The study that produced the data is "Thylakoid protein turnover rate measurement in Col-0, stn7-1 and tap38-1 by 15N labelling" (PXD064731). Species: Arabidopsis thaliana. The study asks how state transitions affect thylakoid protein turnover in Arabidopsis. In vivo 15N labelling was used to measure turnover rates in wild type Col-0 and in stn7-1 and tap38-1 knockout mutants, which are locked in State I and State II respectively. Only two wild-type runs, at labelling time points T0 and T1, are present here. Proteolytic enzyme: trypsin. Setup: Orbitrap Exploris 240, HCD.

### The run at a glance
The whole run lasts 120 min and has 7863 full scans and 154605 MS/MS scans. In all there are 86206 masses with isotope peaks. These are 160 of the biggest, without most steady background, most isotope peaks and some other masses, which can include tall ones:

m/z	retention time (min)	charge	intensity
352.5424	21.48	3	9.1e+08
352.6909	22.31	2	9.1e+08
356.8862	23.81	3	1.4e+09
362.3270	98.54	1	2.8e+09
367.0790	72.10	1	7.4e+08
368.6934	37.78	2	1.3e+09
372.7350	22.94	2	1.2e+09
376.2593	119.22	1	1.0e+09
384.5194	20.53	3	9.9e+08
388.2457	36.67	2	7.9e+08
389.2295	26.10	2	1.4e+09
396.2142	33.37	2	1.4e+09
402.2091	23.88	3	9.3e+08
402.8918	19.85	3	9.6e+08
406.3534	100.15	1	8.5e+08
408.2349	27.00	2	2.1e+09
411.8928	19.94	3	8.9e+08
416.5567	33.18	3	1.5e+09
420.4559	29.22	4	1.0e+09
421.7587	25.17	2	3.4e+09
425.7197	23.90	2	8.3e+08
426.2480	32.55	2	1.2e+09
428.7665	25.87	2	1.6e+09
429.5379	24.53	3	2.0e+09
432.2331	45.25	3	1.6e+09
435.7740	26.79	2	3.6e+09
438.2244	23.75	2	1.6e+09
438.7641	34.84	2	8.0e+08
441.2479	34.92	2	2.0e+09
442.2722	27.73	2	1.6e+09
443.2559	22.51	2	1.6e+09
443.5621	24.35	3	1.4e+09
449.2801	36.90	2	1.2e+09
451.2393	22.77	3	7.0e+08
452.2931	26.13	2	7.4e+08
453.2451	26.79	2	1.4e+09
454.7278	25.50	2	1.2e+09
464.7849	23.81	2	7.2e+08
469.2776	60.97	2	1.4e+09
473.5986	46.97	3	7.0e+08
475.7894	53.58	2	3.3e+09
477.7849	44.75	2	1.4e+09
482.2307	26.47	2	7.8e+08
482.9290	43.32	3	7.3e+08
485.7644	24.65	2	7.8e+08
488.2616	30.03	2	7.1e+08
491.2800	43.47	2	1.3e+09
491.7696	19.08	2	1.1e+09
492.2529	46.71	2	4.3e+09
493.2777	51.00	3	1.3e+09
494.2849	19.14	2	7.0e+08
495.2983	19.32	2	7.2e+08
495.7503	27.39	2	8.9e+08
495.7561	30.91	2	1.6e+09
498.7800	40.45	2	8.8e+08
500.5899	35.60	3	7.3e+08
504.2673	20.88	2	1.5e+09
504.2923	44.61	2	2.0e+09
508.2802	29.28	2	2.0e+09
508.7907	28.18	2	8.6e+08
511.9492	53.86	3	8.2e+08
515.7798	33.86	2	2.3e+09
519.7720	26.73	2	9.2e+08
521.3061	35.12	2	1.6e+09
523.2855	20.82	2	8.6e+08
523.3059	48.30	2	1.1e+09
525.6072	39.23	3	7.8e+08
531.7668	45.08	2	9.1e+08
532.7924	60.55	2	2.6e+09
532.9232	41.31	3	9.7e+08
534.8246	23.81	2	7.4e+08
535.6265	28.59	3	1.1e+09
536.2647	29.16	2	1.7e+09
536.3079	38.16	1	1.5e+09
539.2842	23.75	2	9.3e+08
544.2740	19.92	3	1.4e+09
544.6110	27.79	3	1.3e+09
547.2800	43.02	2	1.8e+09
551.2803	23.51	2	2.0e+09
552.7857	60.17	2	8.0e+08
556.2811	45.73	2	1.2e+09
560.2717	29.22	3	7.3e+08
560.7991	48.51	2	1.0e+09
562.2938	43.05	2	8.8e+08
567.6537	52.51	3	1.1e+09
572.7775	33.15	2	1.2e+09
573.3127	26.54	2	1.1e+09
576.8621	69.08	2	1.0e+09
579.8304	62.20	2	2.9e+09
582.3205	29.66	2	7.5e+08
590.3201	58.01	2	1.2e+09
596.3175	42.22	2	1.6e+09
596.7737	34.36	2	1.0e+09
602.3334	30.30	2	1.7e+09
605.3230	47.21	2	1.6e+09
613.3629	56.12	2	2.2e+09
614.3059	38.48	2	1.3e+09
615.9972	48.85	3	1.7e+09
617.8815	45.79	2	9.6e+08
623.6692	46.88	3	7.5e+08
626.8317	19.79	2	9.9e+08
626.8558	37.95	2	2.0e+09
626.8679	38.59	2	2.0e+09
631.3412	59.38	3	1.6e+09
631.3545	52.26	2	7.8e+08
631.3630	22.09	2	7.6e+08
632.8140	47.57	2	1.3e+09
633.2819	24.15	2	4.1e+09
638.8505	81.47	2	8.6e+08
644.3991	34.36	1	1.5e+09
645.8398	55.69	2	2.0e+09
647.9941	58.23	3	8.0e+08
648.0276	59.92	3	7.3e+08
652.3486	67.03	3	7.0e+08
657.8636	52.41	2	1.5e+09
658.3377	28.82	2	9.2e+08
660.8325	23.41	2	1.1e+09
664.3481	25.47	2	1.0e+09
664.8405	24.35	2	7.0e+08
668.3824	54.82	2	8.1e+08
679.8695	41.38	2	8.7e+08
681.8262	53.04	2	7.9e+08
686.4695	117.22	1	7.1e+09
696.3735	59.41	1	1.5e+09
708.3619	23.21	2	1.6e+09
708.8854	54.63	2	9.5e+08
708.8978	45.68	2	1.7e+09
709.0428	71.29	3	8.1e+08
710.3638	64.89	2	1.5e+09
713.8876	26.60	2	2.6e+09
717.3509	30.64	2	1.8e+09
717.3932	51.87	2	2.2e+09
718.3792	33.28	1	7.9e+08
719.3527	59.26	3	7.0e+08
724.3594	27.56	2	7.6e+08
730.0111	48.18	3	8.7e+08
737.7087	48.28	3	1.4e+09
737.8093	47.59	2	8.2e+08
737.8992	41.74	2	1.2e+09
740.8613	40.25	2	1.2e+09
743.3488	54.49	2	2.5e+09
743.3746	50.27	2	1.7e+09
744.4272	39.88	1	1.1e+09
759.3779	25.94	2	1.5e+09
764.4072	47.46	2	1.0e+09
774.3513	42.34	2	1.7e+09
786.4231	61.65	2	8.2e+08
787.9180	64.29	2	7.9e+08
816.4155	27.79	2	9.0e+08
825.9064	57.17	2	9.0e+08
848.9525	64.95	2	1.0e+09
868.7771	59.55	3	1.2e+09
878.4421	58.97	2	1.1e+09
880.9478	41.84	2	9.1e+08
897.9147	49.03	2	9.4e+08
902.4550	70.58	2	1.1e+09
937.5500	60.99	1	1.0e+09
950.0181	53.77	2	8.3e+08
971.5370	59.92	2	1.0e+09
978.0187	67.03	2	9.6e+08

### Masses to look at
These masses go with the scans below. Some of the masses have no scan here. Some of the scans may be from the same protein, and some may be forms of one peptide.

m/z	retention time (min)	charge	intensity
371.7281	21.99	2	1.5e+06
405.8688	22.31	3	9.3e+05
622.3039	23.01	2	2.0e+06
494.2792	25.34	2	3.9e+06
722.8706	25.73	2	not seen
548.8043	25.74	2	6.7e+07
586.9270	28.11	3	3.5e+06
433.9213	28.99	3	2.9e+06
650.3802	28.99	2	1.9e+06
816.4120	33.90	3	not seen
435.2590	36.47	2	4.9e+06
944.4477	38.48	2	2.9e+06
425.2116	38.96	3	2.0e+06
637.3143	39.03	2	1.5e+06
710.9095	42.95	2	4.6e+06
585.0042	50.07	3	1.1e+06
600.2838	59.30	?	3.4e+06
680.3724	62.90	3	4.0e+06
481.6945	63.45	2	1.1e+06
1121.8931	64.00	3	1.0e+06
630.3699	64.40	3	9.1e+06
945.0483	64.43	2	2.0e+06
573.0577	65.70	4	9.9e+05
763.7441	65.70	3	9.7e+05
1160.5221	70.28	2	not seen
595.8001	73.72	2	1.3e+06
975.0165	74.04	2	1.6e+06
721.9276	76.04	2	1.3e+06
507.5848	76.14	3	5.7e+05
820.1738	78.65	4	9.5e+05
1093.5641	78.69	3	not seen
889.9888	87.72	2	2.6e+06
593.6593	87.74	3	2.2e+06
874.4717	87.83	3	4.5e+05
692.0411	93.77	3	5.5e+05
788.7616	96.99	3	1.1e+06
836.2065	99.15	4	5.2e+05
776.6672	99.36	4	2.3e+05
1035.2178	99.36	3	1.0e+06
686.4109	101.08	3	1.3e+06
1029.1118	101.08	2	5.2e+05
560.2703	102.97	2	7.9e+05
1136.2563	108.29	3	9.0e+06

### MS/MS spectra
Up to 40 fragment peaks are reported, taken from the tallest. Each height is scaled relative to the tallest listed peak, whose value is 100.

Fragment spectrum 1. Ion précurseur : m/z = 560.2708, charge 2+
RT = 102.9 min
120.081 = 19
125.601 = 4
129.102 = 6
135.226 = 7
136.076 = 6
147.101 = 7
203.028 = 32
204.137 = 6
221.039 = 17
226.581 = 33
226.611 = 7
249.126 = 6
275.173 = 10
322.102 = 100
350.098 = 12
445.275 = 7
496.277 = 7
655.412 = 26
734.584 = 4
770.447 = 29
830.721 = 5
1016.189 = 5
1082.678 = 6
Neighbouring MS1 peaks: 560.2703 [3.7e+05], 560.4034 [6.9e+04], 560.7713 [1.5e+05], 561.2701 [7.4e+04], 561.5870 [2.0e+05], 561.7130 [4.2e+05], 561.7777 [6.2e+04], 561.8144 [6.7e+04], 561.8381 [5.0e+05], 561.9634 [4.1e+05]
Assignment: unidentified

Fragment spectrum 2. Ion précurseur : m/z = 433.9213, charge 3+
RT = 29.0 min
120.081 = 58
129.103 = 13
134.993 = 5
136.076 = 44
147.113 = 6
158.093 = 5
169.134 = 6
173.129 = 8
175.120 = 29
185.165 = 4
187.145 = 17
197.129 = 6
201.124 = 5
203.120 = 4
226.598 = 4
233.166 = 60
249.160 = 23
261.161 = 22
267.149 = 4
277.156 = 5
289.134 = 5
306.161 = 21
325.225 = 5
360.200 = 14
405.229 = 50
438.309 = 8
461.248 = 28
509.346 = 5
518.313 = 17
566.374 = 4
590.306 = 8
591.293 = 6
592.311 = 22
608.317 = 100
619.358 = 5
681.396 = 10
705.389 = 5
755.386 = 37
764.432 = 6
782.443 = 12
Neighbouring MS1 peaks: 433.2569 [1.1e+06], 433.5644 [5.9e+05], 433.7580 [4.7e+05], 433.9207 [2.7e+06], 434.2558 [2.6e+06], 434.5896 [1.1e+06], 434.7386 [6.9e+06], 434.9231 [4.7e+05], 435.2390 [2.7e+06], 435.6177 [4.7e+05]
Assignment: KPVIAGDTLVMR (0.99)
Protein: 3-hydroxyacyl-[acyl-carrier-protein] dehydratase (At5g10160, Q9LX13)
Assigned peaks: 158.09 y1-NH3 | 175.12 y1 | 203.12 y3 2+ | 289.13 y2-NH3 | 306.16 y2 | 325.23 b3 | 405.23 y3 | 438.31 b4 | 509.35 b5 | 518.31 y4 | 566.37 b6 | 619.36 y5 | 681.40 b7 | 764.43 b8-H2O | 782.44 b8

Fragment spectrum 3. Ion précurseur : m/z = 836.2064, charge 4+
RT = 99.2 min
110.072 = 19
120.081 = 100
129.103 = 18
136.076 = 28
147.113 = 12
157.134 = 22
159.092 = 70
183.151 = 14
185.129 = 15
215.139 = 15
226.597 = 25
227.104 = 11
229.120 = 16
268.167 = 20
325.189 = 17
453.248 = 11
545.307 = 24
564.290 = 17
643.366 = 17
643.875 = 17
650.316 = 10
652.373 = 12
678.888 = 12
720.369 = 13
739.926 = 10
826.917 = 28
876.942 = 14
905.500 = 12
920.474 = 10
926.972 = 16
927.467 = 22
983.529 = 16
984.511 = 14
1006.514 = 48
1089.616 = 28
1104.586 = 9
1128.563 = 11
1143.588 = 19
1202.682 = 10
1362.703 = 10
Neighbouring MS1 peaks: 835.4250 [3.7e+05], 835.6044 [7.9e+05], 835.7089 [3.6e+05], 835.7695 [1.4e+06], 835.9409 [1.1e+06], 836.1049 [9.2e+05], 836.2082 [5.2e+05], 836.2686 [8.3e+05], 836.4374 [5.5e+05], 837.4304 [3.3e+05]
Assignment: EFVRLPYLAITALTVGAYFAHPLMQGASFR as its M+2 isotope (0.90)
Protein: 15-cis-zeta-carotene isomerase, chloroplastic (Z-ISO, Q9SAC0)
Assigned peaks: 110.07 Imm-H | 120.08 Imm-F | 136.08 Imm-Y | 157.13 int LA-CO | 185.13 int LA | 215.14 int IT | 453.25 b7 2+ | 545.31 b9 2+ | 643.37 b11-H2O 2+ | 652.37 b11 2+ | 678.89 b12-H2O 2+ | 826.92 y15 2+ | 905.50 b7 | 926.97 y17 2+ | 927.47 y17 2+ M+1 | 1006.51 y9 | 1089.62 b9 | 1143.59 y10 | 1202.68 b10

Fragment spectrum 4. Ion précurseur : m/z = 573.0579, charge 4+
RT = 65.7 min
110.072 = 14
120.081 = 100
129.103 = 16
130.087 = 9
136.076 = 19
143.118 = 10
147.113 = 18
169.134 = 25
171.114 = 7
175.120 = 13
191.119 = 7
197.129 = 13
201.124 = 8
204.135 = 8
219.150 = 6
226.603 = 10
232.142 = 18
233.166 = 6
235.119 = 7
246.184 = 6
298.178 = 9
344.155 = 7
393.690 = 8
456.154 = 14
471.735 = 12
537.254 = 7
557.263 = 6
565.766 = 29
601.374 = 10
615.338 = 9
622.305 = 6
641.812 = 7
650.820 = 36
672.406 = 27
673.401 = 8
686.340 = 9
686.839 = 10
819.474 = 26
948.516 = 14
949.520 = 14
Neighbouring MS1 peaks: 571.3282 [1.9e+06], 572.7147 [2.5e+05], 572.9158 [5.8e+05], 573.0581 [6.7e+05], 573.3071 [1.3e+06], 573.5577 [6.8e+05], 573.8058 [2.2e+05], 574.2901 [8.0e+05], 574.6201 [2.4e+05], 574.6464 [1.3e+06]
Assignment: HPWEHVVGMGLGAVFANQLVK (0.99)
Protein: Uncharacterized protein (AN1_LOCUS18740, A0A654FR33)
Assigned peaks: 110.07 Imm-H | 120.08 Imm-F | 129.10 y1-H2O | 130.09 y1-NH3 | 143.12 int GL-CO | 147.11 y1 | 171.11 int GL | 235.12 b2 | 246.18 y2 | 344.16 b5 2+ | 393.69 b6 2+ | 471.74 b8 2+ | 537.25 b9 2+ | 565.77 b10 2+ | 601.37 y5 | 622.31 b11 2+ | 641.81 b12-H2O 2+ | 650.82 b12 2+ | 672.41 y6 | 686.34 b13 2+ | 686.84 b13 2+ M+1 | 819.47 y7

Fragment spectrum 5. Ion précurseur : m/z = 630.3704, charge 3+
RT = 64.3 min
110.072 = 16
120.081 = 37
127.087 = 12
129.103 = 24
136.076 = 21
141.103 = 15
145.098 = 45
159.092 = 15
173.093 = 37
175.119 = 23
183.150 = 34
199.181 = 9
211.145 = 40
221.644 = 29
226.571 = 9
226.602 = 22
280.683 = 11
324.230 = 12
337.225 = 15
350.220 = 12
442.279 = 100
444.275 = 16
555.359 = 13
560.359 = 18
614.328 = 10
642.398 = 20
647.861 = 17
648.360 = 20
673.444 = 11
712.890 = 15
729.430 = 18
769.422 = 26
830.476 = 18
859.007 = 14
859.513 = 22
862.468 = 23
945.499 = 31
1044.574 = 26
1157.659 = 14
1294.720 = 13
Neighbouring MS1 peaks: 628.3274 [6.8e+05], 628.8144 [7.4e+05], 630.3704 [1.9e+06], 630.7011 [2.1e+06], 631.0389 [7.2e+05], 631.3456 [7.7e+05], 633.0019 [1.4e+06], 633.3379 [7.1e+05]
Assignment: ATPLIVHLVDTSSLPLGR (0.99)
Protein: Thiocyanate methyltransferase 1 (HOL1, Q0WP12)
Assigned peaks: 110.07 Imm-H | 145.10 a2 | 173.09 b2 | 175.12 y1 | 183.15 int PL-CO | 211.15 int PL | 221.64 y4 2+ | 324.23 int PLI | 350.22 int IVH | 442.28 y4 | 555.36 y5 | 560.36 int PLIVH | 642.40 y6 | 647.86 y12 2+ | 648.36 y12 2+ M+1 | 673.44 int PLIVHL | 729.43 y7 | 830.48 y8 | 859.01 y16 2+ | 859.51 y16 2+ M+1 | 945.50 y9 | 1044.57 y10 | 1157.66 y11 | 1294.72 y12

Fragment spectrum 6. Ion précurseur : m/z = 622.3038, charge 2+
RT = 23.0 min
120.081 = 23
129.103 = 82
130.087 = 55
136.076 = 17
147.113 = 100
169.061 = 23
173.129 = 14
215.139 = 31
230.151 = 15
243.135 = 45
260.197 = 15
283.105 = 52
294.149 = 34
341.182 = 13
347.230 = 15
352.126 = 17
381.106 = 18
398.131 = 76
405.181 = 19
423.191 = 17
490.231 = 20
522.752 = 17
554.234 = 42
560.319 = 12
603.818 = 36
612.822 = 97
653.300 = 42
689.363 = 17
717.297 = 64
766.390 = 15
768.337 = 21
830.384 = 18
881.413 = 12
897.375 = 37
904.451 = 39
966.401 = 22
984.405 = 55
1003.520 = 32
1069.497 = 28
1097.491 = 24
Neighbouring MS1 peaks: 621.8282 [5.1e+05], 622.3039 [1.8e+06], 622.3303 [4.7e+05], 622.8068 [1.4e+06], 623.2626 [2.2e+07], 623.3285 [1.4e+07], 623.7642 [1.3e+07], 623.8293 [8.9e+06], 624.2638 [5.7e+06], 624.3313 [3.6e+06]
Assignment: RYGEDFESIK (0.90)
Protein: 15-cis-zeta-carotene isomerase, chloroplastic (Z-ISO, Q9SAC0)
Assigned peaks: 120.08 Imm-F | 129.10 y1-H2O | 130.09 y1-NH3 | 136.08 Imm-Y | 147.11 y1 | 260.20 y2 | 347.23 y3 | 768.34 b6 | 897.38 b7 | 966.40 b8-H2O | 984.41 b8 | 1069.50 a9 | 1097.49 b9

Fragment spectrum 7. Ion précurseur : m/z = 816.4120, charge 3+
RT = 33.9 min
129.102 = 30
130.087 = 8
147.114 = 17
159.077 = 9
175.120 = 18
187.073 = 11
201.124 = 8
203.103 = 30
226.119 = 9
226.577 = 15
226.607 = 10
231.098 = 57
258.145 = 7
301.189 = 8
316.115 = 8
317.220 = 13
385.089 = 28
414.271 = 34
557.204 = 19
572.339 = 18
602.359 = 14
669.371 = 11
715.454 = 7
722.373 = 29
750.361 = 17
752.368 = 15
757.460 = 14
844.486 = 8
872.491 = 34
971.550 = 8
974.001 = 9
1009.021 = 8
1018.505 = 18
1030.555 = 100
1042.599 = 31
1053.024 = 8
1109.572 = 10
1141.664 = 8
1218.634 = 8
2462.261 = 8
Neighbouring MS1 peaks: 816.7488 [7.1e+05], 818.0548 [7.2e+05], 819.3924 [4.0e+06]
Assignment: TELSAVDETSDGTVAVN(deam)GKPSIQK (0.90)
Protein: ALBINO3-like protein 1, chloroplastic (ALB4, Q9FYL3)
Assigned peaks: 129.10 y1-H2O | 130.09 y1-NH3 | 147.11 y1 | 203.10 a2 | 231.10 b2 | 258.15 y2-NH3 | 572.34 y5 | 757.46 y7 | 872.49 y8 | 971.55 y9 | 1009.02 y20 2+ | 1042.60 y10 | 1141.66 y11

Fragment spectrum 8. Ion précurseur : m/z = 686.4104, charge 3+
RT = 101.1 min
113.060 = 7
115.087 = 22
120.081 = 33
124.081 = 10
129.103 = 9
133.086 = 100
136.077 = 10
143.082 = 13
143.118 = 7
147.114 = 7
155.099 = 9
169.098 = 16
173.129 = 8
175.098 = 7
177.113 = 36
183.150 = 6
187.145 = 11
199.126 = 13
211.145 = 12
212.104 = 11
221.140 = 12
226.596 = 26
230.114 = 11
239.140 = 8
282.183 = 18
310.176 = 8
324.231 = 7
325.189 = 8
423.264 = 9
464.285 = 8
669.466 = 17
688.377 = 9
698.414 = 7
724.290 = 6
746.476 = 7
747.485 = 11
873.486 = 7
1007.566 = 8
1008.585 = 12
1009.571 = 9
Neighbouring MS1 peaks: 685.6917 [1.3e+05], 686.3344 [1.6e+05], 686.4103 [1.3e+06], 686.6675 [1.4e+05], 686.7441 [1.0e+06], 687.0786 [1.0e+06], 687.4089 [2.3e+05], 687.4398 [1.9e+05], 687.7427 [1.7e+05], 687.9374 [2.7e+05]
Assignment: AASLPAIISLLC(cam)TPLILYK (0.90)
Protein: Dicarboxylate transporter 2.1, chloroplastic (DIT2-1, Q9FMF7)
Assigned peaks: 115.09 a2 | 129.10 y1-H2O | 136.08 Imm-Y | 143.08 b2 | 147.11 y1 | 212.10 b3-H2O | 230.11 b3 | 282.18 int LPA | 310.18 y2 | 324.23 int PLI | 325.19 b4-H2O | 423.26 y3 | 746.48 y6 | 1007.57 y8

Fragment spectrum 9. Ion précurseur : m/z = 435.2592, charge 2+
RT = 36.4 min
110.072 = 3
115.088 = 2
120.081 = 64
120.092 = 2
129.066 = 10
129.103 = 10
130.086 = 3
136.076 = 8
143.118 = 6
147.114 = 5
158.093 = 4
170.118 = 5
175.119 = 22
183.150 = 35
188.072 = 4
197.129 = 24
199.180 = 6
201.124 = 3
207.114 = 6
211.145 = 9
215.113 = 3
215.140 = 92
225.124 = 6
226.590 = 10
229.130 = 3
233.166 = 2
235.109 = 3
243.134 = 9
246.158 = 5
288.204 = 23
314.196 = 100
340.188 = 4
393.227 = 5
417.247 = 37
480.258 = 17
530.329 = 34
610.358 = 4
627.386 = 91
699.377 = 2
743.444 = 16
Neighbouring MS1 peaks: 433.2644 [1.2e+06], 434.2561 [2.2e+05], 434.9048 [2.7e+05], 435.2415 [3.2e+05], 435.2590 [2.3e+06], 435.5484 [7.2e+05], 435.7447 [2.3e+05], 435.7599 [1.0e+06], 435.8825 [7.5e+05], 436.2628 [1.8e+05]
Assignment: EIPIELR (0.85)
Protein: 3-hydroxyacyl-[acyl-carrier-protein] dehydratase (At5g10160, Q9LX13)
Assigned peaks: 158.09 y1-NH3 | 175.12 y1 | 183.15 int IP-CO | 211.15 int IP | 215.14 a2 | 225.12 b2-H2O | 243.13 b2 | 288.20 y2 | 314.20 y5 2+ | 340.19 b3 | 417.25 y3 | 530.33 y4 | 610.36 y5-NH3 | 627.39 y5

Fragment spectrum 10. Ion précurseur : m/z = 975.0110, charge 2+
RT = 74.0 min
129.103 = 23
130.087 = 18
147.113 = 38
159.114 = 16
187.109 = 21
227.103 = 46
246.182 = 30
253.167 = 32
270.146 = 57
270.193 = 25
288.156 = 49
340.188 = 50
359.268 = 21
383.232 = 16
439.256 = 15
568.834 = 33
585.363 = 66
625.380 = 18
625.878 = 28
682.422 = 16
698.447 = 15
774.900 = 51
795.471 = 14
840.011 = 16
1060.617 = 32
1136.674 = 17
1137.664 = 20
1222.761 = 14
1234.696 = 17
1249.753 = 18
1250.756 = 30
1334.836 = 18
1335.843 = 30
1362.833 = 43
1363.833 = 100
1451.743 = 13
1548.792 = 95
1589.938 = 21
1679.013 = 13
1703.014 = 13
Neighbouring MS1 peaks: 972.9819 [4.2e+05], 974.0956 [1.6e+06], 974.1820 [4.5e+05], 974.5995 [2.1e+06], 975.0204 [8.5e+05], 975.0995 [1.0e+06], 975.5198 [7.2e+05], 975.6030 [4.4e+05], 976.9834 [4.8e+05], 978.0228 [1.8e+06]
Assignment: SVTLPGC(cam)SSPLSLLGTGFR (0.90)
Protein: Fatty-acid-binding protein 3, chloroplastic (FAP3, Q9C8L2)
Assigned peaks: 159.11 a2 | 187.11 b2 | 270.15 b3-H2O | 288.16 b3 | 383.23 b4-H2O | 774.90 y15 2+ | 1060.62 y10 | 1234.70 y12 | 1451.74 y14 | 1548.79 y15

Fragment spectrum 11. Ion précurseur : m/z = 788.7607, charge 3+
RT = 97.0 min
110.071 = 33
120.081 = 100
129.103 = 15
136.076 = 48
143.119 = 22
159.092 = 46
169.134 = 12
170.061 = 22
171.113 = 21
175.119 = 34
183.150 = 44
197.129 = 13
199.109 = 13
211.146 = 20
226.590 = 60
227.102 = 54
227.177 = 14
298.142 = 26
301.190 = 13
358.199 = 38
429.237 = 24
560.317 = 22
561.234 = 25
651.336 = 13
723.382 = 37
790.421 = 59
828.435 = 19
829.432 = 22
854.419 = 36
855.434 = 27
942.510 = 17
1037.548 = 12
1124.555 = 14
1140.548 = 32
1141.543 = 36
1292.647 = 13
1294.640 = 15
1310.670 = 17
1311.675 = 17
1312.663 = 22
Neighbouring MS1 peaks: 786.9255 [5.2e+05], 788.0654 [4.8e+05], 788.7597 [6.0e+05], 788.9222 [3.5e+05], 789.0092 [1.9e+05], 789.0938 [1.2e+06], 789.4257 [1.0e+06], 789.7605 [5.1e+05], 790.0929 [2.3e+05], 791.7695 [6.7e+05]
Assignment: PISATMVGALLGLGTQMYSNALR (0.45) / PLSATMVGALLGLGTQMYSNALR (0.45)
Mass alone cannot separate the I and L versions.
Protein: Uncharacterized protein (AN1_LOCUS18740, A0A654FR33)
Assigned peaks for the first candidate: 136.08 Imm-Y | 175.12 y1 | 183.15 a2 | 211.15 b2 | 560.32 y5 | 723.38 y6 | 828.44 b9 | 854.42 y7 | 1140.55 y10 | 1141.54 y10 M+1 | 1292.65 y12-H2O | 1310.67 y12 | 1311.68 y12 M+1

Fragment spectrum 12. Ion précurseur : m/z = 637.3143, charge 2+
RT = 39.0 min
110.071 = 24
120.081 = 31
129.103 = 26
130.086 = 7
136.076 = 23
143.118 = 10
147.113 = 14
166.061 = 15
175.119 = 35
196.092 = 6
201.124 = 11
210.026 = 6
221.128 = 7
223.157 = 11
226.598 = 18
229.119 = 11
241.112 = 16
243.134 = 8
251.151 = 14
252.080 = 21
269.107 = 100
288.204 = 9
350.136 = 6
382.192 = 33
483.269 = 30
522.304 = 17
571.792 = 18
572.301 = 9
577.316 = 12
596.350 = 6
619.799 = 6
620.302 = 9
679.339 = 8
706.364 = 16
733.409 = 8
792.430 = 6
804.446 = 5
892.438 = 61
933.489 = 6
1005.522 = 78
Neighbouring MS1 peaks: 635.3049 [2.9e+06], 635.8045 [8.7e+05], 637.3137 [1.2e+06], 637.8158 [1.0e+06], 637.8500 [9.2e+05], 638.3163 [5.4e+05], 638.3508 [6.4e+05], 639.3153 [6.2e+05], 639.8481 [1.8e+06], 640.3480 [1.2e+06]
Assignment: MHLWETGIMR (0.99)
Protein: 15-cis-zeta-carotene isomerase, chloroplastic (Z-ISO, Q9SAC0)
Assigned peaks: 110.07 Imm-H | 175.12 y1 | 223.16 int HL-CO | 241.11 a2 | 251.15 int HL | 269.11 b2 | 382.19 b3 | 571.79 y9 2+ | 577.32 y5 | 706.36 y6 | 892.44 y7 | 1005.52 y8
Another precursor seems to contribute: DLLEAHIPPGGR/2 at m/z 637.85, with 229.12 b2 | 483.27 y5 | 596.35 y6 | 679.34 b6 | 733.41 y7 | 792.43 b7 | 804.45 y8 | 933.49 y9

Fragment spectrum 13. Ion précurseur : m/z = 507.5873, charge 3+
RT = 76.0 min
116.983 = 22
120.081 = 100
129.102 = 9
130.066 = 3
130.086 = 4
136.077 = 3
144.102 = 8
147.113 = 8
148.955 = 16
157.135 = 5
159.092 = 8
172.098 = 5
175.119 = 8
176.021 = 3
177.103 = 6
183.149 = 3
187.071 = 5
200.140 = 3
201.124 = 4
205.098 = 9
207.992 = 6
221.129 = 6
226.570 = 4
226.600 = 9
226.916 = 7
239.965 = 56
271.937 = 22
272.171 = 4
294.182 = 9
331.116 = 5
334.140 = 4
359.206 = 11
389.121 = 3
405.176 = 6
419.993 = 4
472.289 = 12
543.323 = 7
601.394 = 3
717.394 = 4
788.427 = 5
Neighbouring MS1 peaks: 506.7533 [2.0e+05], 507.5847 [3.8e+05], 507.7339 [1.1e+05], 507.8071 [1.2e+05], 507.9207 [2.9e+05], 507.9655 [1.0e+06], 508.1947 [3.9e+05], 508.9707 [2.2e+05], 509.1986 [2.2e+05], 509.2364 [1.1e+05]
Assignment: TFWDALDEAISPR (0.90)
Protein: Fatty-acid-binding protein 3, chloroplastic (FAP3, Q9C8L2)
Assigned peaks: 120.08 Imm-F | 159.09 Imm-W | 175.12 y1 | 221.13 a2 | 272.17 y2 | 359.21 y3 | 472.29 y4 | 543.32 y5

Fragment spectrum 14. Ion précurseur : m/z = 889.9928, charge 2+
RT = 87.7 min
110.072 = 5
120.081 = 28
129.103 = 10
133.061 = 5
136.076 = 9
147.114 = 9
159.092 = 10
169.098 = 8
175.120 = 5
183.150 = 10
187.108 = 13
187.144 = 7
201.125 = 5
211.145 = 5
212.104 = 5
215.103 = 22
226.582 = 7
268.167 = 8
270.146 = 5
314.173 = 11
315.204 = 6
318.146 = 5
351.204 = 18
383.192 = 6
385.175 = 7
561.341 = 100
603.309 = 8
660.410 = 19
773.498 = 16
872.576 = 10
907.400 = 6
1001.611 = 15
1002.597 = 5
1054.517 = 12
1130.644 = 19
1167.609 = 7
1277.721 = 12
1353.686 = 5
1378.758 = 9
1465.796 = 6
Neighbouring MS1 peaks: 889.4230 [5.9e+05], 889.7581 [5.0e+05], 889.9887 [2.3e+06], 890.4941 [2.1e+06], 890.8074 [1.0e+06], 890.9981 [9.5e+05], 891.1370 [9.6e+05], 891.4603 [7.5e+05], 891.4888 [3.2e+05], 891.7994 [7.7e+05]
Assignment: VDVSTFEEVLVPIGFK (0.99)
Protein: Thiocyanate methyltransferase 1 (HOL1, Q0WP12)
Assigned peaks: 120.08 Imm-F | 129.10 y1-H2O | 147.11 y1 | 183.15 int PI-CO | 187.11 a2 | 211.15 int PI | 215.10 b2 | 268.17 int PIG | 314.17 b3 | 351.20 y3 | 383.19 b4-H2O | 561.34 y5 | 660.41 y6 | 773.50 y7 | 872.58 y8 | 907.40 b8 | 1001.61 y9 | 1130.64 y10 | 1277.72 y11 | 1378.76 y12 | 1465.80 y13

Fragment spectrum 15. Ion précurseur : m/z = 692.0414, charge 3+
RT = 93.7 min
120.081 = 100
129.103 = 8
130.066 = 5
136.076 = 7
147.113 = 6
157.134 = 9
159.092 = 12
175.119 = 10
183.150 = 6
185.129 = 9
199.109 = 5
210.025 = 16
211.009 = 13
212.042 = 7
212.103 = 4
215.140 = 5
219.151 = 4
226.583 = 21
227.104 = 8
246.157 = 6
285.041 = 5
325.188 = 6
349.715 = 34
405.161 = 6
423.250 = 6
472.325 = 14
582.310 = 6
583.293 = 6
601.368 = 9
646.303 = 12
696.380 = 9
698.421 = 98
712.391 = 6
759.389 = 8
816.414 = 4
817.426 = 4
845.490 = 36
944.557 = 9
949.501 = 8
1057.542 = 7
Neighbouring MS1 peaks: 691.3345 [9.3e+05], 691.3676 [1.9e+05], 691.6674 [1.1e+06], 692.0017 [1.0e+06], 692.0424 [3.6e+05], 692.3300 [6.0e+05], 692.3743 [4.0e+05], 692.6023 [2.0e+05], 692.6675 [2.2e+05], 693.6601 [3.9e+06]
Assignment: LAEELGVVISNPWVSWFK (0.60)
Protein: Dicarboxylate transporter 2.1, chloroplastic (DIT2-1, Q9FMF7), if the peptide is right
Assigned peaks: 120.08 Imm-F | 129.10 y1-H2O | 147.11 y1 | 157.13 a2 | 159.09 Imm-W | 185.13 b2 | 712.39 b7 | 949.50 y7

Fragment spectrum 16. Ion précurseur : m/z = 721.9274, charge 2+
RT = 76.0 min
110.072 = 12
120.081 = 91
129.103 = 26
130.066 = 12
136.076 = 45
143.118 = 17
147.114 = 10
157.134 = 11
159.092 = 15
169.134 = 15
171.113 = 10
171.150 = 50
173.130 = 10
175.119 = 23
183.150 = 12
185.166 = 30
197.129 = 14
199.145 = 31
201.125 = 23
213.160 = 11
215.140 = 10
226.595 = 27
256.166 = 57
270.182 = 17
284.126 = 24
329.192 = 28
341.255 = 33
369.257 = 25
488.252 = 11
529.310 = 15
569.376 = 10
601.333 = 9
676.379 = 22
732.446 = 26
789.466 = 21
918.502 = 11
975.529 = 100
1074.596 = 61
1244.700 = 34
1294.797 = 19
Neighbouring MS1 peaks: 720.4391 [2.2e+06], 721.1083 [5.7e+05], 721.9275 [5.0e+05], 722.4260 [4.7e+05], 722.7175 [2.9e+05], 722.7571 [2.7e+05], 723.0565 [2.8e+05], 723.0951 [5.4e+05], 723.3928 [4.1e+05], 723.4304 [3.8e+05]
Assignment: VVGLVGELFSLPGR (0.99)
Protein: Sister chromatid cohesion protein PDS5 homolog A (PDS5A, B6EUB3)
Assigned peaks: 120.08 Imm-F | 143.12 int GL-CO | 171.11 int GL | 171.15 a2 | 173.13 int SL-CO | 175.12 y1 | 185.17 int LV-CO | 199.15 b2 | 201.13 int SL | 213.16 int LV | 256.17 b3 | 270.18 int VGL | 329.19 y3 | 529.31 y5 | 676.38 y6 | 789.47 y7 | 918.50 y8 | 975.53 y9 | 1074.60 y10 | 1244.70 y12

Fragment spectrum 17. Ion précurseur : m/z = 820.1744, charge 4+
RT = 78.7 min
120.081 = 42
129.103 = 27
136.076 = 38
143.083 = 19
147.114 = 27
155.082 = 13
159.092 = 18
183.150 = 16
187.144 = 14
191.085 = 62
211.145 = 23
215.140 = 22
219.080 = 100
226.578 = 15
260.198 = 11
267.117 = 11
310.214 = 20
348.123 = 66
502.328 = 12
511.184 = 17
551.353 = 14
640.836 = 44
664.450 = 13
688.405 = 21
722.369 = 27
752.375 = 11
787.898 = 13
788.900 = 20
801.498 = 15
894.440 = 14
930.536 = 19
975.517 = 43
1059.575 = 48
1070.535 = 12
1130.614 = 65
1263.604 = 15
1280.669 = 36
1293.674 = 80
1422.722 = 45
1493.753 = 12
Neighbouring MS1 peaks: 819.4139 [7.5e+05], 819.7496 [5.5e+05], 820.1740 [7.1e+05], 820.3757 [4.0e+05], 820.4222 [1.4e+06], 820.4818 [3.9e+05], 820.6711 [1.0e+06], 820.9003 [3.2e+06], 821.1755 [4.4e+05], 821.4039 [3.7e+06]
Assignment: SMYELLKPDGELITLMYPITDHVGGPPYK (0.90)
Protein: Thiocyanate methyltransferase 1 (HOL1, Q0WP12)
Assigned peaks: 129.10 y1-H2O | 136.08 Imm-Y | 147.11 y1 | 191.09 a2 | 219.08 b2 | 511.18 b4 | 640.84 y12 2+ | 722.37 y13 2+ | 787.90 y14 2+ | 1070.54 y10 | 1263.60 b11 | 1280.67 y12

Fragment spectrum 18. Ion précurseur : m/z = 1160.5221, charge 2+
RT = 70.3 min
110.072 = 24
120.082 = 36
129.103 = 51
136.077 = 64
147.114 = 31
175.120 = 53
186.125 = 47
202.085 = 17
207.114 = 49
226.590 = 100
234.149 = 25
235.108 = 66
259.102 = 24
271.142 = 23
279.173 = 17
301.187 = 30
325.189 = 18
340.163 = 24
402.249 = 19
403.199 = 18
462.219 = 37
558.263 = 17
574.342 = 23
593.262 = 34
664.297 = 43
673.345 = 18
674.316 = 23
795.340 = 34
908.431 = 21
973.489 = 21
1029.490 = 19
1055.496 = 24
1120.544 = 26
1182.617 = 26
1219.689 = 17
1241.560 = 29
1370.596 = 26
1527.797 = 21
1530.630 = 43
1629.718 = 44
Assignment: AYVGNSVVC(cam)EGEFLMAMGKEE (0.99)
Protein: 3-hydroxyacyl-[acyl-carrier-protein] dehydratase (At5g10160, Q9LX13)
Assigned peaks: 120.08 Imm-F | 136.08 Imm-Y | 186.13 int GK | 202.09 int NS | 207.11 a2 | 235.11 b2 | 271.14 int VGN | 462.22 y4 | 593.26 y5 | 664.30 y6 | 674.32 b7-NH3 | 795.34 y7 | 908.43 y8 | 1055.50 y9 | 1241.56 y11 | 1370.60 y12 | 1530.63 y13 | 1629.72 y14

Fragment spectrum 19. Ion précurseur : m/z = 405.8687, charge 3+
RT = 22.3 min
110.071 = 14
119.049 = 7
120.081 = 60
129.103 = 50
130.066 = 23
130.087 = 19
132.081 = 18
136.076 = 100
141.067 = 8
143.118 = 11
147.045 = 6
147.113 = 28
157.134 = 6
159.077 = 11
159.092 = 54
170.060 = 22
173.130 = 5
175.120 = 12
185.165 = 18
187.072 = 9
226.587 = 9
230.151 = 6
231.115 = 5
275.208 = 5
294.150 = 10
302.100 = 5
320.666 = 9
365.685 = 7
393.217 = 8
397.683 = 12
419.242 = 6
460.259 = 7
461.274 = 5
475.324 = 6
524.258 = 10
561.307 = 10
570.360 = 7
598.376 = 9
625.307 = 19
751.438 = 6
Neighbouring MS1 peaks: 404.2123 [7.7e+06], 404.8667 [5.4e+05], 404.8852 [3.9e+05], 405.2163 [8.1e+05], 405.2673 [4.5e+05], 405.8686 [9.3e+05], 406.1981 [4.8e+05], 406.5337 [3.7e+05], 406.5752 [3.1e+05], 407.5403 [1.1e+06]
Assignment: YGEDFESIKK (0.90)
Protein: 15-cis-zeta-carotene isomerase, chloroplastic (Z-ISO, Q9SAC0)
Assigned peaks: 120.08 Imm-F | 129.10 y1-H2O | 130.09 y1-NH3 | 136.08 Imm-Y | 147.11 y1 | 275.21 y2 | 302.10 int GED | 475.32 y4 | 751.44 y6

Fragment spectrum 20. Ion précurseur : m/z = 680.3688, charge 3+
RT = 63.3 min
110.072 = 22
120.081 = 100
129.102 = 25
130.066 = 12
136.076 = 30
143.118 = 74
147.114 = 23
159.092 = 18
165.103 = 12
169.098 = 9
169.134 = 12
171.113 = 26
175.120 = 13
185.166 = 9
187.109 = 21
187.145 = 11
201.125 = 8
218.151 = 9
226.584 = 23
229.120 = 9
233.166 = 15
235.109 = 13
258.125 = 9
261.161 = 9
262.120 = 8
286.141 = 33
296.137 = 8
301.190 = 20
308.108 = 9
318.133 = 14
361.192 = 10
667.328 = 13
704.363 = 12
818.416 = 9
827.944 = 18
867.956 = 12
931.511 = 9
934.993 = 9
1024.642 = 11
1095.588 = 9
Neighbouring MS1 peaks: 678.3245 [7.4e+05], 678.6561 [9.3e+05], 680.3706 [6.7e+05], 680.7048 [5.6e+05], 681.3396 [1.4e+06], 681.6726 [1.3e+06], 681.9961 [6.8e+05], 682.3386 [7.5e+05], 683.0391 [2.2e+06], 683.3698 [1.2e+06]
Assignment: GLDVDALFISHIQVNQAAK (0.90)
Protein: Large ribosomal subunit protein uL22z (RPL17A, Q93VI3) (or a close relative)
Assigned peaks: 110.07 Imm-H | 120.08 Imm-F | 129.10 y1-H2O | 143.12 a2 | 147.11 y1 | 171.11 b2 | 201.13 y2-NH3 | 218.15 y2 | 229.12 int LD | 233.17 int LF-CO | 261.16 int LF | 286.14 b3 | 827.94 y15 2+ | 934.99 y17 2+ | 1095.59 y10

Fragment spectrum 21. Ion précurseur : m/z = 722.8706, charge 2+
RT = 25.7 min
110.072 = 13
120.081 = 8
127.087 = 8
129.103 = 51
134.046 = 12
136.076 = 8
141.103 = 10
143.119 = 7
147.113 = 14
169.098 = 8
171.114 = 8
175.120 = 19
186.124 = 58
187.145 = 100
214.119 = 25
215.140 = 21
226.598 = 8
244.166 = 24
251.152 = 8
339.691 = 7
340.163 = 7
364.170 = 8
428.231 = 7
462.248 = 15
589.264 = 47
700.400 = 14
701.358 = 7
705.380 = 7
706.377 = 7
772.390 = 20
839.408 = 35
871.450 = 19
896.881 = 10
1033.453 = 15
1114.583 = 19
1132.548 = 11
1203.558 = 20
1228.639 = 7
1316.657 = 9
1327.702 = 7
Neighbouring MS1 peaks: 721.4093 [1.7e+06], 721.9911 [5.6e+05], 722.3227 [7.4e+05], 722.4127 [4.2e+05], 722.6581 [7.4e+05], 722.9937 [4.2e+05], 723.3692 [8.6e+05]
Assignment: KLAVEDEIENER (0.90)
Protein: Zinc finger CCCH domain-containing protein 21 (At2g20280, Q9SK74)
Assigned peaks: 175.12 y1 | 1033.45 y8 | 1203.56 y10 | 1316.66 y11

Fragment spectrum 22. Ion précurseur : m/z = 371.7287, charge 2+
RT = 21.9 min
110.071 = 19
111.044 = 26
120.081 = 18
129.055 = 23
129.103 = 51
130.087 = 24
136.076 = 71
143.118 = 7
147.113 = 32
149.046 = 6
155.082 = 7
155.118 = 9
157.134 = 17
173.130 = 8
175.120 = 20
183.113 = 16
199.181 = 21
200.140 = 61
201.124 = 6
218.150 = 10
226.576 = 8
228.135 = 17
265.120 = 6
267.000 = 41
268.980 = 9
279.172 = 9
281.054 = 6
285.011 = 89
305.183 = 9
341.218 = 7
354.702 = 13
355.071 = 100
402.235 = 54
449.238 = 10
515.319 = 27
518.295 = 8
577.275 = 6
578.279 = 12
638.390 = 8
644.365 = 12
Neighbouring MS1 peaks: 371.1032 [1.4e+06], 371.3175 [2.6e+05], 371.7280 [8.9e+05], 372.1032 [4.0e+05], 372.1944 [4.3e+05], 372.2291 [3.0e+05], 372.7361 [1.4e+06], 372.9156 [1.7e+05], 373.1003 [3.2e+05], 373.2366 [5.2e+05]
Assignment: NLLPSAK (0.99)
Protein: Mitochondrial outer membrane protein porin 4 (VDAC4, Q9FKM2)
Assigned peaks: 129.10 y1-H2O | 130.09 y1-NH3 | 147.11 y1 | 200.14 a2 | 201.12 y2-NH3 | 218.15 y2 | 228.14 b2 | 305.18 y3 | 341.22 b3 | 402.24 y4 | 515.32 y5

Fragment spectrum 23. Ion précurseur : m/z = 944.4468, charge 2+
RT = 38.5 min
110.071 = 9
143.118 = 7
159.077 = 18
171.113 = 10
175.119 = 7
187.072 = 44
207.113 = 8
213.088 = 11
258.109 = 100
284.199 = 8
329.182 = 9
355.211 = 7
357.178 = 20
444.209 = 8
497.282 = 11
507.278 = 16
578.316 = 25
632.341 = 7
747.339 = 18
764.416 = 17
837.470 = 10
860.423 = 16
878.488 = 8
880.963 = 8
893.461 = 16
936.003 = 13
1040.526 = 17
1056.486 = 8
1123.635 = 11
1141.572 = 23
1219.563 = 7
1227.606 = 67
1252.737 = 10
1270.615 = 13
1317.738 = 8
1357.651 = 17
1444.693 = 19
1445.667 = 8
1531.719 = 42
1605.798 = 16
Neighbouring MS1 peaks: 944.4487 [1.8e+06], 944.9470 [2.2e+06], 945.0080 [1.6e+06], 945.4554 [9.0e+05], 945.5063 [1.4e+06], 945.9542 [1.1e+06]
Assignment: DAAVSSSETFESVAGTTTK (0.99)
Protein: ALBINO3-like protein 1, chloroplastic (ALB4, Q9FYL3)
Assigned peaks: 143.12 int AV-CO | 159.08 a2 | 171.11 int AV | 187.07 b2 | 258.11 b3 | 329.18 a4 | 357.18 b4 | 444.21 b5 | 507.28 y5 | 578.32 y6 | 764.42 y8 | 893.46 y9 | 1040.53 y10 | 1141.57 y11 | 1270.62 y12 | 1357.65 y13 | 1444.69 y14 | 1531.72 y15

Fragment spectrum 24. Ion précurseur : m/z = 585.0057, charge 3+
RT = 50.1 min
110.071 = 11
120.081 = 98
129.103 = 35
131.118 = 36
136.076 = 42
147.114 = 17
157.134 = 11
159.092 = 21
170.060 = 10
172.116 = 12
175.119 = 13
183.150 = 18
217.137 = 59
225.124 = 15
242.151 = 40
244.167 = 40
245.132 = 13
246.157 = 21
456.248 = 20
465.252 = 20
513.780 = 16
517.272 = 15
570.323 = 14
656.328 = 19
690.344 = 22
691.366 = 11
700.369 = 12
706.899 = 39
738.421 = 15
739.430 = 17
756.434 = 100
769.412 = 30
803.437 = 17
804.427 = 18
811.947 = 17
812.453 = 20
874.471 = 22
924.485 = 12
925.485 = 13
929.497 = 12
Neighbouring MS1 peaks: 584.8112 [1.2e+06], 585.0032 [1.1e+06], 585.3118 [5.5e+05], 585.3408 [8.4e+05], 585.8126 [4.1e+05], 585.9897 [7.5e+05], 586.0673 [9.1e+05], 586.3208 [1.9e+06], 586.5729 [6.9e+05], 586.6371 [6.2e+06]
Assignment: LQVTGRPSIEAILEAR (0.90)
Protein: Uncharacterized protein At5g50100, chloroplastic (At5g50100, Q8W485)
Assigned peaks: 175.12 y1 | 225.12 b2-NH3 | 242.15 b2 | 246.16 y2 | 706.90 y13 2+ | 756.43 y14 2+ | 811.95 y15-NH3 2+ | 812.45 y15-NH3 2+ M+1
Another precursor seems to contribute: KDSPLDIIAINDTGGVK/3 at m/z 585.99, with 147.11 y1 | 656.33 b6 | 690.34 y7 | 769.41 b7 | 874.47 y9

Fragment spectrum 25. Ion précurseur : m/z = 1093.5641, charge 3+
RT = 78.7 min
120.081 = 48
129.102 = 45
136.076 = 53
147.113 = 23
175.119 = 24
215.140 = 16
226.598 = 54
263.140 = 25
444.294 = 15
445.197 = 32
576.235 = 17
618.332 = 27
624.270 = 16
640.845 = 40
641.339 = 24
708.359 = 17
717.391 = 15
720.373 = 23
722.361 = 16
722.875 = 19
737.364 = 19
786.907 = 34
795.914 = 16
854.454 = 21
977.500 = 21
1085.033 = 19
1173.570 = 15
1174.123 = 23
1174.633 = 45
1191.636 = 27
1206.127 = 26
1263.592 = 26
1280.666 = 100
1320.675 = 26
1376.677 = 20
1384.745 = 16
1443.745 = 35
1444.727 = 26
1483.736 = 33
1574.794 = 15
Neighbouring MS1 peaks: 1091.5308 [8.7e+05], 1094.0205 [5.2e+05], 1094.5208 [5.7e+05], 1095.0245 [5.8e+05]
Assignment: SMYELLKPDGELITLMYPITDHVGGPPYK as its M+1 isotope (0.90)
Protein: Thiocyanate methyltransferase 1 (HOL1, Q0WP12)
Assigned peaks: 129.10 y1-H2O | 136.08 Imm-Y | 147.11 y1 | 215.14 int IT | 618.33 y6 | 624.27 b5 | 640.85 y12 2+ | 717.39 y7 | 722.36 y13 2+ | 737.36 b6 | 786.91 b14-H2O 2+ | 795.91 b14 2+ | 854.45 y8 | 1263.59 b11 | 1280.67 y12 | 1376.68 b12 | 1443.75 y13 | 1574.79 y14

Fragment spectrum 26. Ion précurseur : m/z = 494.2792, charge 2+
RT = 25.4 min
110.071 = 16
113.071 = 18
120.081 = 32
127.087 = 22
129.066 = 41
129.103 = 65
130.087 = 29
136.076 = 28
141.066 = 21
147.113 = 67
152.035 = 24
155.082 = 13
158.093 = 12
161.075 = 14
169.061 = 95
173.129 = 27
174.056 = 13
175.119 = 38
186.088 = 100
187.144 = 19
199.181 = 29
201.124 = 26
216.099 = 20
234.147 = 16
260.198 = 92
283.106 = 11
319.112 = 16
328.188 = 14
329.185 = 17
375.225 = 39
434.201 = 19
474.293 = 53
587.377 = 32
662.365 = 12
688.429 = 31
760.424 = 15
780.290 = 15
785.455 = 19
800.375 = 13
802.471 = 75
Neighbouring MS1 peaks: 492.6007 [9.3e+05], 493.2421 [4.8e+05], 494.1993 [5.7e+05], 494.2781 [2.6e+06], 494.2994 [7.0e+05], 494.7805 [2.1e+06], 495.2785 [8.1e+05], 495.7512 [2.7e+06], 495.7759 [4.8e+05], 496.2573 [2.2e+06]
Assignment: GQNTIVDLK (0.99)
Protein: Mitochondrial outer membrane protein porin 4 (VDAC4, Q9FKM2)
Assigned peaks: 129.10 y1-H2O | 130.09 y1-NH3 | 147.11 y1 | 158.09 a2 | 169.06 b2-NH3 | 186.09 b2 | 216.10 int NT | 260.20 y2 | 283.11 b3-NH3 | 328.19 int IVD | 329.19 int NTI | 375.23 y3 | 474.29 y4 | 587.38 y5 | 688.43 y6 | 802.47 y7

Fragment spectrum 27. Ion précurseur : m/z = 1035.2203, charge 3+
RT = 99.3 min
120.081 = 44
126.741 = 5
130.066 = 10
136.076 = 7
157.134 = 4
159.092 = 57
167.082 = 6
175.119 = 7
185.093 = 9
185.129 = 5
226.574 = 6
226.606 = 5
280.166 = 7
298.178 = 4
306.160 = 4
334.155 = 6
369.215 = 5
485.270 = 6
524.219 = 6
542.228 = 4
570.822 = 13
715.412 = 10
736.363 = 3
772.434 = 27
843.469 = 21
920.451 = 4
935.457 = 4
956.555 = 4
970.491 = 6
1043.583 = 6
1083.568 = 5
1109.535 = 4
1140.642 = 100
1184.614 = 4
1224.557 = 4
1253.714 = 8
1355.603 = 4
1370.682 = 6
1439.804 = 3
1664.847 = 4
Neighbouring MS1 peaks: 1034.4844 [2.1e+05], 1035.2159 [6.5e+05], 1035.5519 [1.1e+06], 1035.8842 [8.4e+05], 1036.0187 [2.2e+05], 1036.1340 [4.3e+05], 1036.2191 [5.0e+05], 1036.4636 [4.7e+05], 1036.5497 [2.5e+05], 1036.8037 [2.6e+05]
Assignment: ALSNVADEGLLTEGFFWIPSLAGPTTVAAR (0.99)
Protein: ALBINO3-like protein 1, chloroplastic (ALB4, Q9FYL3)
Assigned peaks: 120.08 Imm-F | 157.13 a2 | 159.09 Imm-W | 167.08 int PS-H2O | 175.12 y1 | 185.09 int PS | 185.13 b2 | 280.17 int IPS-H2O | 298.18 int IPS | 306.16 int FW-CO | 334.16 int FW | 369.22 int PSLA | 485.27 b5 | 570.82 y12 2+ | 715.41 y7 | 772.43 y8 | 843.47 y9 | 956.56 y10 | 970.49 b10 | 1043.58 y11 | 1083.57 b11 | 1140.64 y12 | 1184.61 b12 | 1253.71 y13 | 1370.68 b14 | 1439.80 y14

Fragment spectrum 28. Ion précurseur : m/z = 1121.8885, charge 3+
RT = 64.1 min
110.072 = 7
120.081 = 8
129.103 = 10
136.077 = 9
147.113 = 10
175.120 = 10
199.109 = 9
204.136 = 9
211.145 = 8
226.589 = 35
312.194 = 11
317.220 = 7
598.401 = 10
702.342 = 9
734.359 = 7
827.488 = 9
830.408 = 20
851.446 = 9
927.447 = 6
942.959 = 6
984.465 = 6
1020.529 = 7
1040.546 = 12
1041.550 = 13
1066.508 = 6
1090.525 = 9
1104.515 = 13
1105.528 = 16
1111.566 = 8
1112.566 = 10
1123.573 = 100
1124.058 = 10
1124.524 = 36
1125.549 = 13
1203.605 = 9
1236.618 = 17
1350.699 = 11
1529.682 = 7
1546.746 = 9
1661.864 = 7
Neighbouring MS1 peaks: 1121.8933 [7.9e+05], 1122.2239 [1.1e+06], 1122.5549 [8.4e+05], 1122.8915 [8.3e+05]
Assignment: STLREDQPIASDSESSPTLLIGEDSAAFELGK (0.90)
Protein: 15-cis-zeta-carotene isomerase, chloroplastic (Z-ISO, Q9SAC0)
Assigned peaks: 120.08 Imm-F | 129.10 y1-H2O | 147.11 y1 | 204.14 y2 | 312.19 int PTL | 317.22 y3 | 702.34 b6 | 830.41 b7 | 927.45 b8 | 1040.55 b9 | 1041.55 b9 M+1 | 1066.51 y10 | 1105.53 y11-H2O | 1111.57 b10 | 1112.57 b21-NH3 2+ | 1236.62 y12 | 1529.68 b14

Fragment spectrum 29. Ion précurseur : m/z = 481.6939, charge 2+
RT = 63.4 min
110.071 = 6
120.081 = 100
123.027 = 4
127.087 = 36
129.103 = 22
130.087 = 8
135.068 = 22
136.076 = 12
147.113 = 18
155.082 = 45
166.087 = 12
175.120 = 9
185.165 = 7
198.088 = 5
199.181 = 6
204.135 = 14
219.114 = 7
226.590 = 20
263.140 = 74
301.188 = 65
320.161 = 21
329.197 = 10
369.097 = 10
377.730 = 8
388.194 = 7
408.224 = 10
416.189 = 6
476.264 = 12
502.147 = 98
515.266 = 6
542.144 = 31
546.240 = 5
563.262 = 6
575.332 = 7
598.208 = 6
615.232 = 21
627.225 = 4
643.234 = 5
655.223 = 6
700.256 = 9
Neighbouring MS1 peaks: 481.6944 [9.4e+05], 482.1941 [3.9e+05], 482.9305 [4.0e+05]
Assignment: no confident match

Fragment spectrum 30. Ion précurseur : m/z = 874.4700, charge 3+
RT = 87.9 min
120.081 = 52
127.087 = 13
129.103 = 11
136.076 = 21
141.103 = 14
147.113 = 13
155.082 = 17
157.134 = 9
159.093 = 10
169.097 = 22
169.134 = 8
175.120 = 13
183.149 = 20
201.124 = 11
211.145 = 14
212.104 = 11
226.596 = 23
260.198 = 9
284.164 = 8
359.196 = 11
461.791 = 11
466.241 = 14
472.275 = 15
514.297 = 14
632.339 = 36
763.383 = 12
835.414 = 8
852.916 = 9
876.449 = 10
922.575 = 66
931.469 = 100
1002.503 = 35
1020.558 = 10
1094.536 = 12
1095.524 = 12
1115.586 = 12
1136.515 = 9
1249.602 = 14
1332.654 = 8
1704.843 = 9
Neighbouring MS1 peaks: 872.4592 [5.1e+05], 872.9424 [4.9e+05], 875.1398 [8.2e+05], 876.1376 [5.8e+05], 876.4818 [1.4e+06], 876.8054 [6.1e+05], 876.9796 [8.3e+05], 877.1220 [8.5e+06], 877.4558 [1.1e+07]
Assignment: STLGLSYGLTLSEALIAPAMPSTTAR (0.90)
Protein: Dicarboxylate transporter 2.1, chloroplastic (DIT2-1, Q9FMF7)
Assigned peaks: 136.08 Imm-Y | 175.12 y1 | 284.16 b3-H2O | 359.20 b4 | 466.24 y9 2+ | 472.28 b5 | 632.34 y6 | 763.38 y7 | 931.47 y9 | 1002.50 y10 | 1115.59 y11

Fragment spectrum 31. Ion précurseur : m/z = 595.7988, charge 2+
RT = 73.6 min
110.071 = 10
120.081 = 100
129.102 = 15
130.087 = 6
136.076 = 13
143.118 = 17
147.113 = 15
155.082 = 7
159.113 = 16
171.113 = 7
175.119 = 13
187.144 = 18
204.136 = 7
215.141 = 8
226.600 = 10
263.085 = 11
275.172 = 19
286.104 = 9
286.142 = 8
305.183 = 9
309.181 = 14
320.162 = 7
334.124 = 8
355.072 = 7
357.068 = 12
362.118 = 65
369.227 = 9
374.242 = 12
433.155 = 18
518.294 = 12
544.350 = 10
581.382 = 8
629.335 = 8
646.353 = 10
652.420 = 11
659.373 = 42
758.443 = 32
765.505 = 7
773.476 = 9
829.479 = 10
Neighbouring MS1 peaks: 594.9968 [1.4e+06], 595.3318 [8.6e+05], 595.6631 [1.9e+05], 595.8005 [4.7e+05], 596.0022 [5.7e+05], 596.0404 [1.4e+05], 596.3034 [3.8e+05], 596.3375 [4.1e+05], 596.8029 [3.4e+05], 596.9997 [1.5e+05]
Assignment: C(pyrocam)FAAVDAVVGAK (0.70)
Protein: Glutathione S-transferase U13 (GSTU13, Q9FUS6), if the peptide is right
Assigned peaks: 120.08 Imm-F | 129.10 y1-H2O | 130.09 y1-NH3 | 143.12 int AV-CO | 147.11 y1 | 171.11 int AV | 263.09 a2 | 275.17 y3 | 286.14 int AVD | 334.12 a3 | 362.12 b3 | 374.24 y4 | 433.16 b4 | 544.35 y6 | 659.37 y7 | 758.44 y8 | 829.48 y9

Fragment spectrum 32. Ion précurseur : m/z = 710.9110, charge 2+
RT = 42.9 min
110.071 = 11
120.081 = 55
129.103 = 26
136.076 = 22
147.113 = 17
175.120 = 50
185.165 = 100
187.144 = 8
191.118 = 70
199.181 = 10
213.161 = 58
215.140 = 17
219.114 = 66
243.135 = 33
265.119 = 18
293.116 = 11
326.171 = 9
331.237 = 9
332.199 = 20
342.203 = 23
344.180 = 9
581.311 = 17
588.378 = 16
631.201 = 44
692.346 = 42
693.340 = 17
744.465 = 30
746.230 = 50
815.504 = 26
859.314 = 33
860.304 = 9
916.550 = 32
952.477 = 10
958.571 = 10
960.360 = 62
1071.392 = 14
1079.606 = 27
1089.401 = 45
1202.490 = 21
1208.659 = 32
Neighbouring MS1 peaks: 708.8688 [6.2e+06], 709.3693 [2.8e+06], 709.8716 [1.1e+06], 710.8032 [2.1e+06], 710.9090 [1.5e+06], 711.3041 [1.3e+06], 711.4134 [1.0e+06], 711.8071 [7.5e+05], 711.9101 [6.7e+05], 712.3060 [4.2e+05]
Assignment: VIEYTAGVSAVAIK (0.99)
Protein: 3-hydroxyacyl-[acyl-carrier-protein] dehydratase (At5g10160, Q9LX13)
Assigned peaks: 129.10 y1-H2O | 136.08 Imm-Y | 147.11 y1 | 185.17 a2 | 213.16 b2 | 331.24 y3 | 342.20 b3 | 588.38 y6 | 744.47 y8 | 815.50 y9 | 916.55 y10 | 1079.61 y11 | 1208.66 y12

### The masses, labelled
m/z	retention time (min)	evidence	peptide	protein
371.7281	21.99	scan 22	NLLPSAK	VDAC4
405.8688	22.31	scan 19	YGEDFESIKK	Z-ISO
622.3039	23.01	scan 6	RYGEDFESIK	Z-ISO
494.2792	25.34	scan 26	GQNTIVDLK	VDAC4
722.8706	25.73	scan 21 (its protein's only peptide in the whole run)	KLAVEDEIENER	At2g20280 (rests on one peptide)
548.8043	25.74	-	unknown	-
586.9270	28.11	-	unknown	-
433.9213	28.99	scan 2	KPVIAGDTLVMR	3-hydroxyacyl-[acyl-carrier-protein] dehydratase (Q9LX13)
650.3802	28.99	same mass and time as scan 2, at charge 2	KPVIAGDTLVMR	3-hydroxyacyl-[acyl-carrier-protein] dehydratase (Q9LX13)
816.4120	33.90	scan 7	TELSAVDETSDGTVAVN(deam)GKPSIQK	ALB4
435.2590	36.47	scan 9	EIPIELR	3-hydroxyacyl-[acyl-carrier-protein] dehydratase (Q9LX13)
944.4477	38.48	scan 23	DAAVSSSETFESVAGTTTK	ALB4
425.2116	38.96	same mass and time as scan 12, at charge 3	MHLWETGIMR	Z-ISO
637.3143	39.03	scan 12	MHLWETGIMR	Z-ISO
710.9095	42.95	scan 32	VIEYTAGVSAVAIK	3-hydroxyacyl-[acyl-carrier-protein] dehydratase (Q9LX13)
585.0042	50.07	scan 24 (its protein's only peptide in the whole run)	LQVTGRPSIEAILEAR	At5g50100 (rests on one peptide)
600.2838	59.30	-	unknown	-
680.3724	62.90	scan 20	GLDVDALFISHIQVNQAAK	RPL17A (or a close relative)
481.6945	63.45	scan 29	unknown	-
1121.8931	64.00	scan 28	STLREDQPIASDSESSPTLLIGEDSAAFELGK	Z-ISO
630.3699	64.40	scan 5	ATPLIVHLVDTSSLPLGR	HOL1
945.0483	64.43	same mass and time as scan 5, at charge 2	ATPLIVHLVDTSSLPLGR	HOL1
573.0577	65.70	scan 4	HPWEHVVGMGLGAVFANQLVK	Uncharacterized protein (A0A654FR33)
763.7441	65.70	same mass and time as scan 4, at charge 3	HPWEHVVGMGLGAVFANQLVK	Uncharacterized protein (A0A654FR33)
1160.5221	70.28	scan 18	AYVGNSVVC(cam)EGEFLMAMGKEE	3-hydroxyacyl-[acyl-carrier-protein] dehydratase (Q9LX13)
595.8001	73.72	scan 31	C(pyrocam)FAAVDAVVGAK (uncertain)	GSTU13, if the peptide is right
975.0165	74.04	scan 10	SVTLPGC(cam)SSPLSLLGTGFR	FAP3
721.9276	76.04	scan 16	VVGLVGELFSLPGR	PDS5A
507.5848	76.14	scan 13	TFWDALDEAISPR	FAP3
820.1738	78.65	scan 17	SMYELLKPDGELITLMYPITDHVGGPPYK	HOL1
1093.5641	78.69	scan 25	SMYELLKPDGELITLMYPITDHVGGPPYK as its M+1 isotope	HOL1
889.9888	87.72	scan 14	VDVSTFEEVLVPIGFK	HOL1
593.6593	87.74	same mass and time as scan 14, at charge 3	VDVSTFEEVLVPIGFK	HOL1
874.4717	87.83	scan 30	STLGLSYGLTLSEALIAPAMPSTTAR	DIT2-1
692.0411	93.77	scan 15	LAEELGVVISNPWVSWFK (uncertain)	DIT2-1, if the peptide is right
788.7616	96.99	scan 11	PISATMVGALLGLGTQMYSNALR (I or L uncertain)	Uncharacterized protein (A0A654FR33)
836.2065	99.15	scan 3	EFVRLPYLAITALTVGAYFAHPLMQGASFR as its M+2 isotope	Z-ISO
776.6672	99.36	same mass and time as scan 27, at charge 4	ALSNVADEGLLTEGFFWIPSLAGPTTVAAR	ALB4
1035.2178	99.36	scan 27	ALSNVADEGLLTEGFFWIPSLAGPTTVAAR	ALB4
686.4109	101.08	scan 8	AASLPAIISLLC(cam)TPLILYK	DIT2-1
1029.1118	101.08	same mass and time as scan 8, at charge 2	AASLPAIISLLC(cam)TPLILYK	DIT2-1
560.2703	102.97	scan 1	unknown	-
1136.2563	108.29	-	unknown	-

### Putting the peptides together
- Scans 2, 9, 18 and 32: 4 peptides of 3-hydroxyacyl-[acyl-carrier-protein] dehydratase (At5g10160, Q9LX13). These scans cover residues 61-67, 96-109, 169-180 and 199-219 of its 219 residues.
- Scans 3, 6, 12, 19 and 28: 5 peptides of 15-cis-zeta-carotene isomerase, chloroplastic (Z-ISO, Q9SAC0). These scans cover residues 59-90, 241-250, 301-311 and 335-364 of its 367 residues.
- Scans 4 and 11: 2 peptides of Uncharacterized protein (AN1_LOCUS18740, A0A654FR33). These scans cover residues 2-24 and 31-51 of its 120 residues.
- Scans 5, 14, 17 and 25: 3 peptides of Thiocyanate methyltransferase 1 (HOL1, Q0WP12). These scans cover residues 52-69 and 156-200 of its 227 residues.
- Scans 7, 23 and 27: 3 peptides of ALBINO3-like protein 1, chloroplastic (ALB4, Q9FYL3). These scans cover residues 71-89, 209-238 and 451-474 of its 499 residues.
- Scans 8 and 30: 2 peptides of Dicarboxylate transporter 2.1, chloroplastic (DIT2-1, Q9FMF7). These scans cover residues 208-233 and 311-329 of its 563 residues. Scan 15 may belong here too.
- Scans 10 and 13: 2 peptides of Fatty-acid-binding protein 3, chloroplastic (FAP3, Q9C8L2). These scans cover residues 96-114 and 182-194 of its 287 residues.
- Scans 22 and 26: 2 peptides of Mitochondrial outer membrane protein porin 4 (VDAC4, Q9FKM2). These scans cover residues 62-70 and 85-91 of its 274 residues.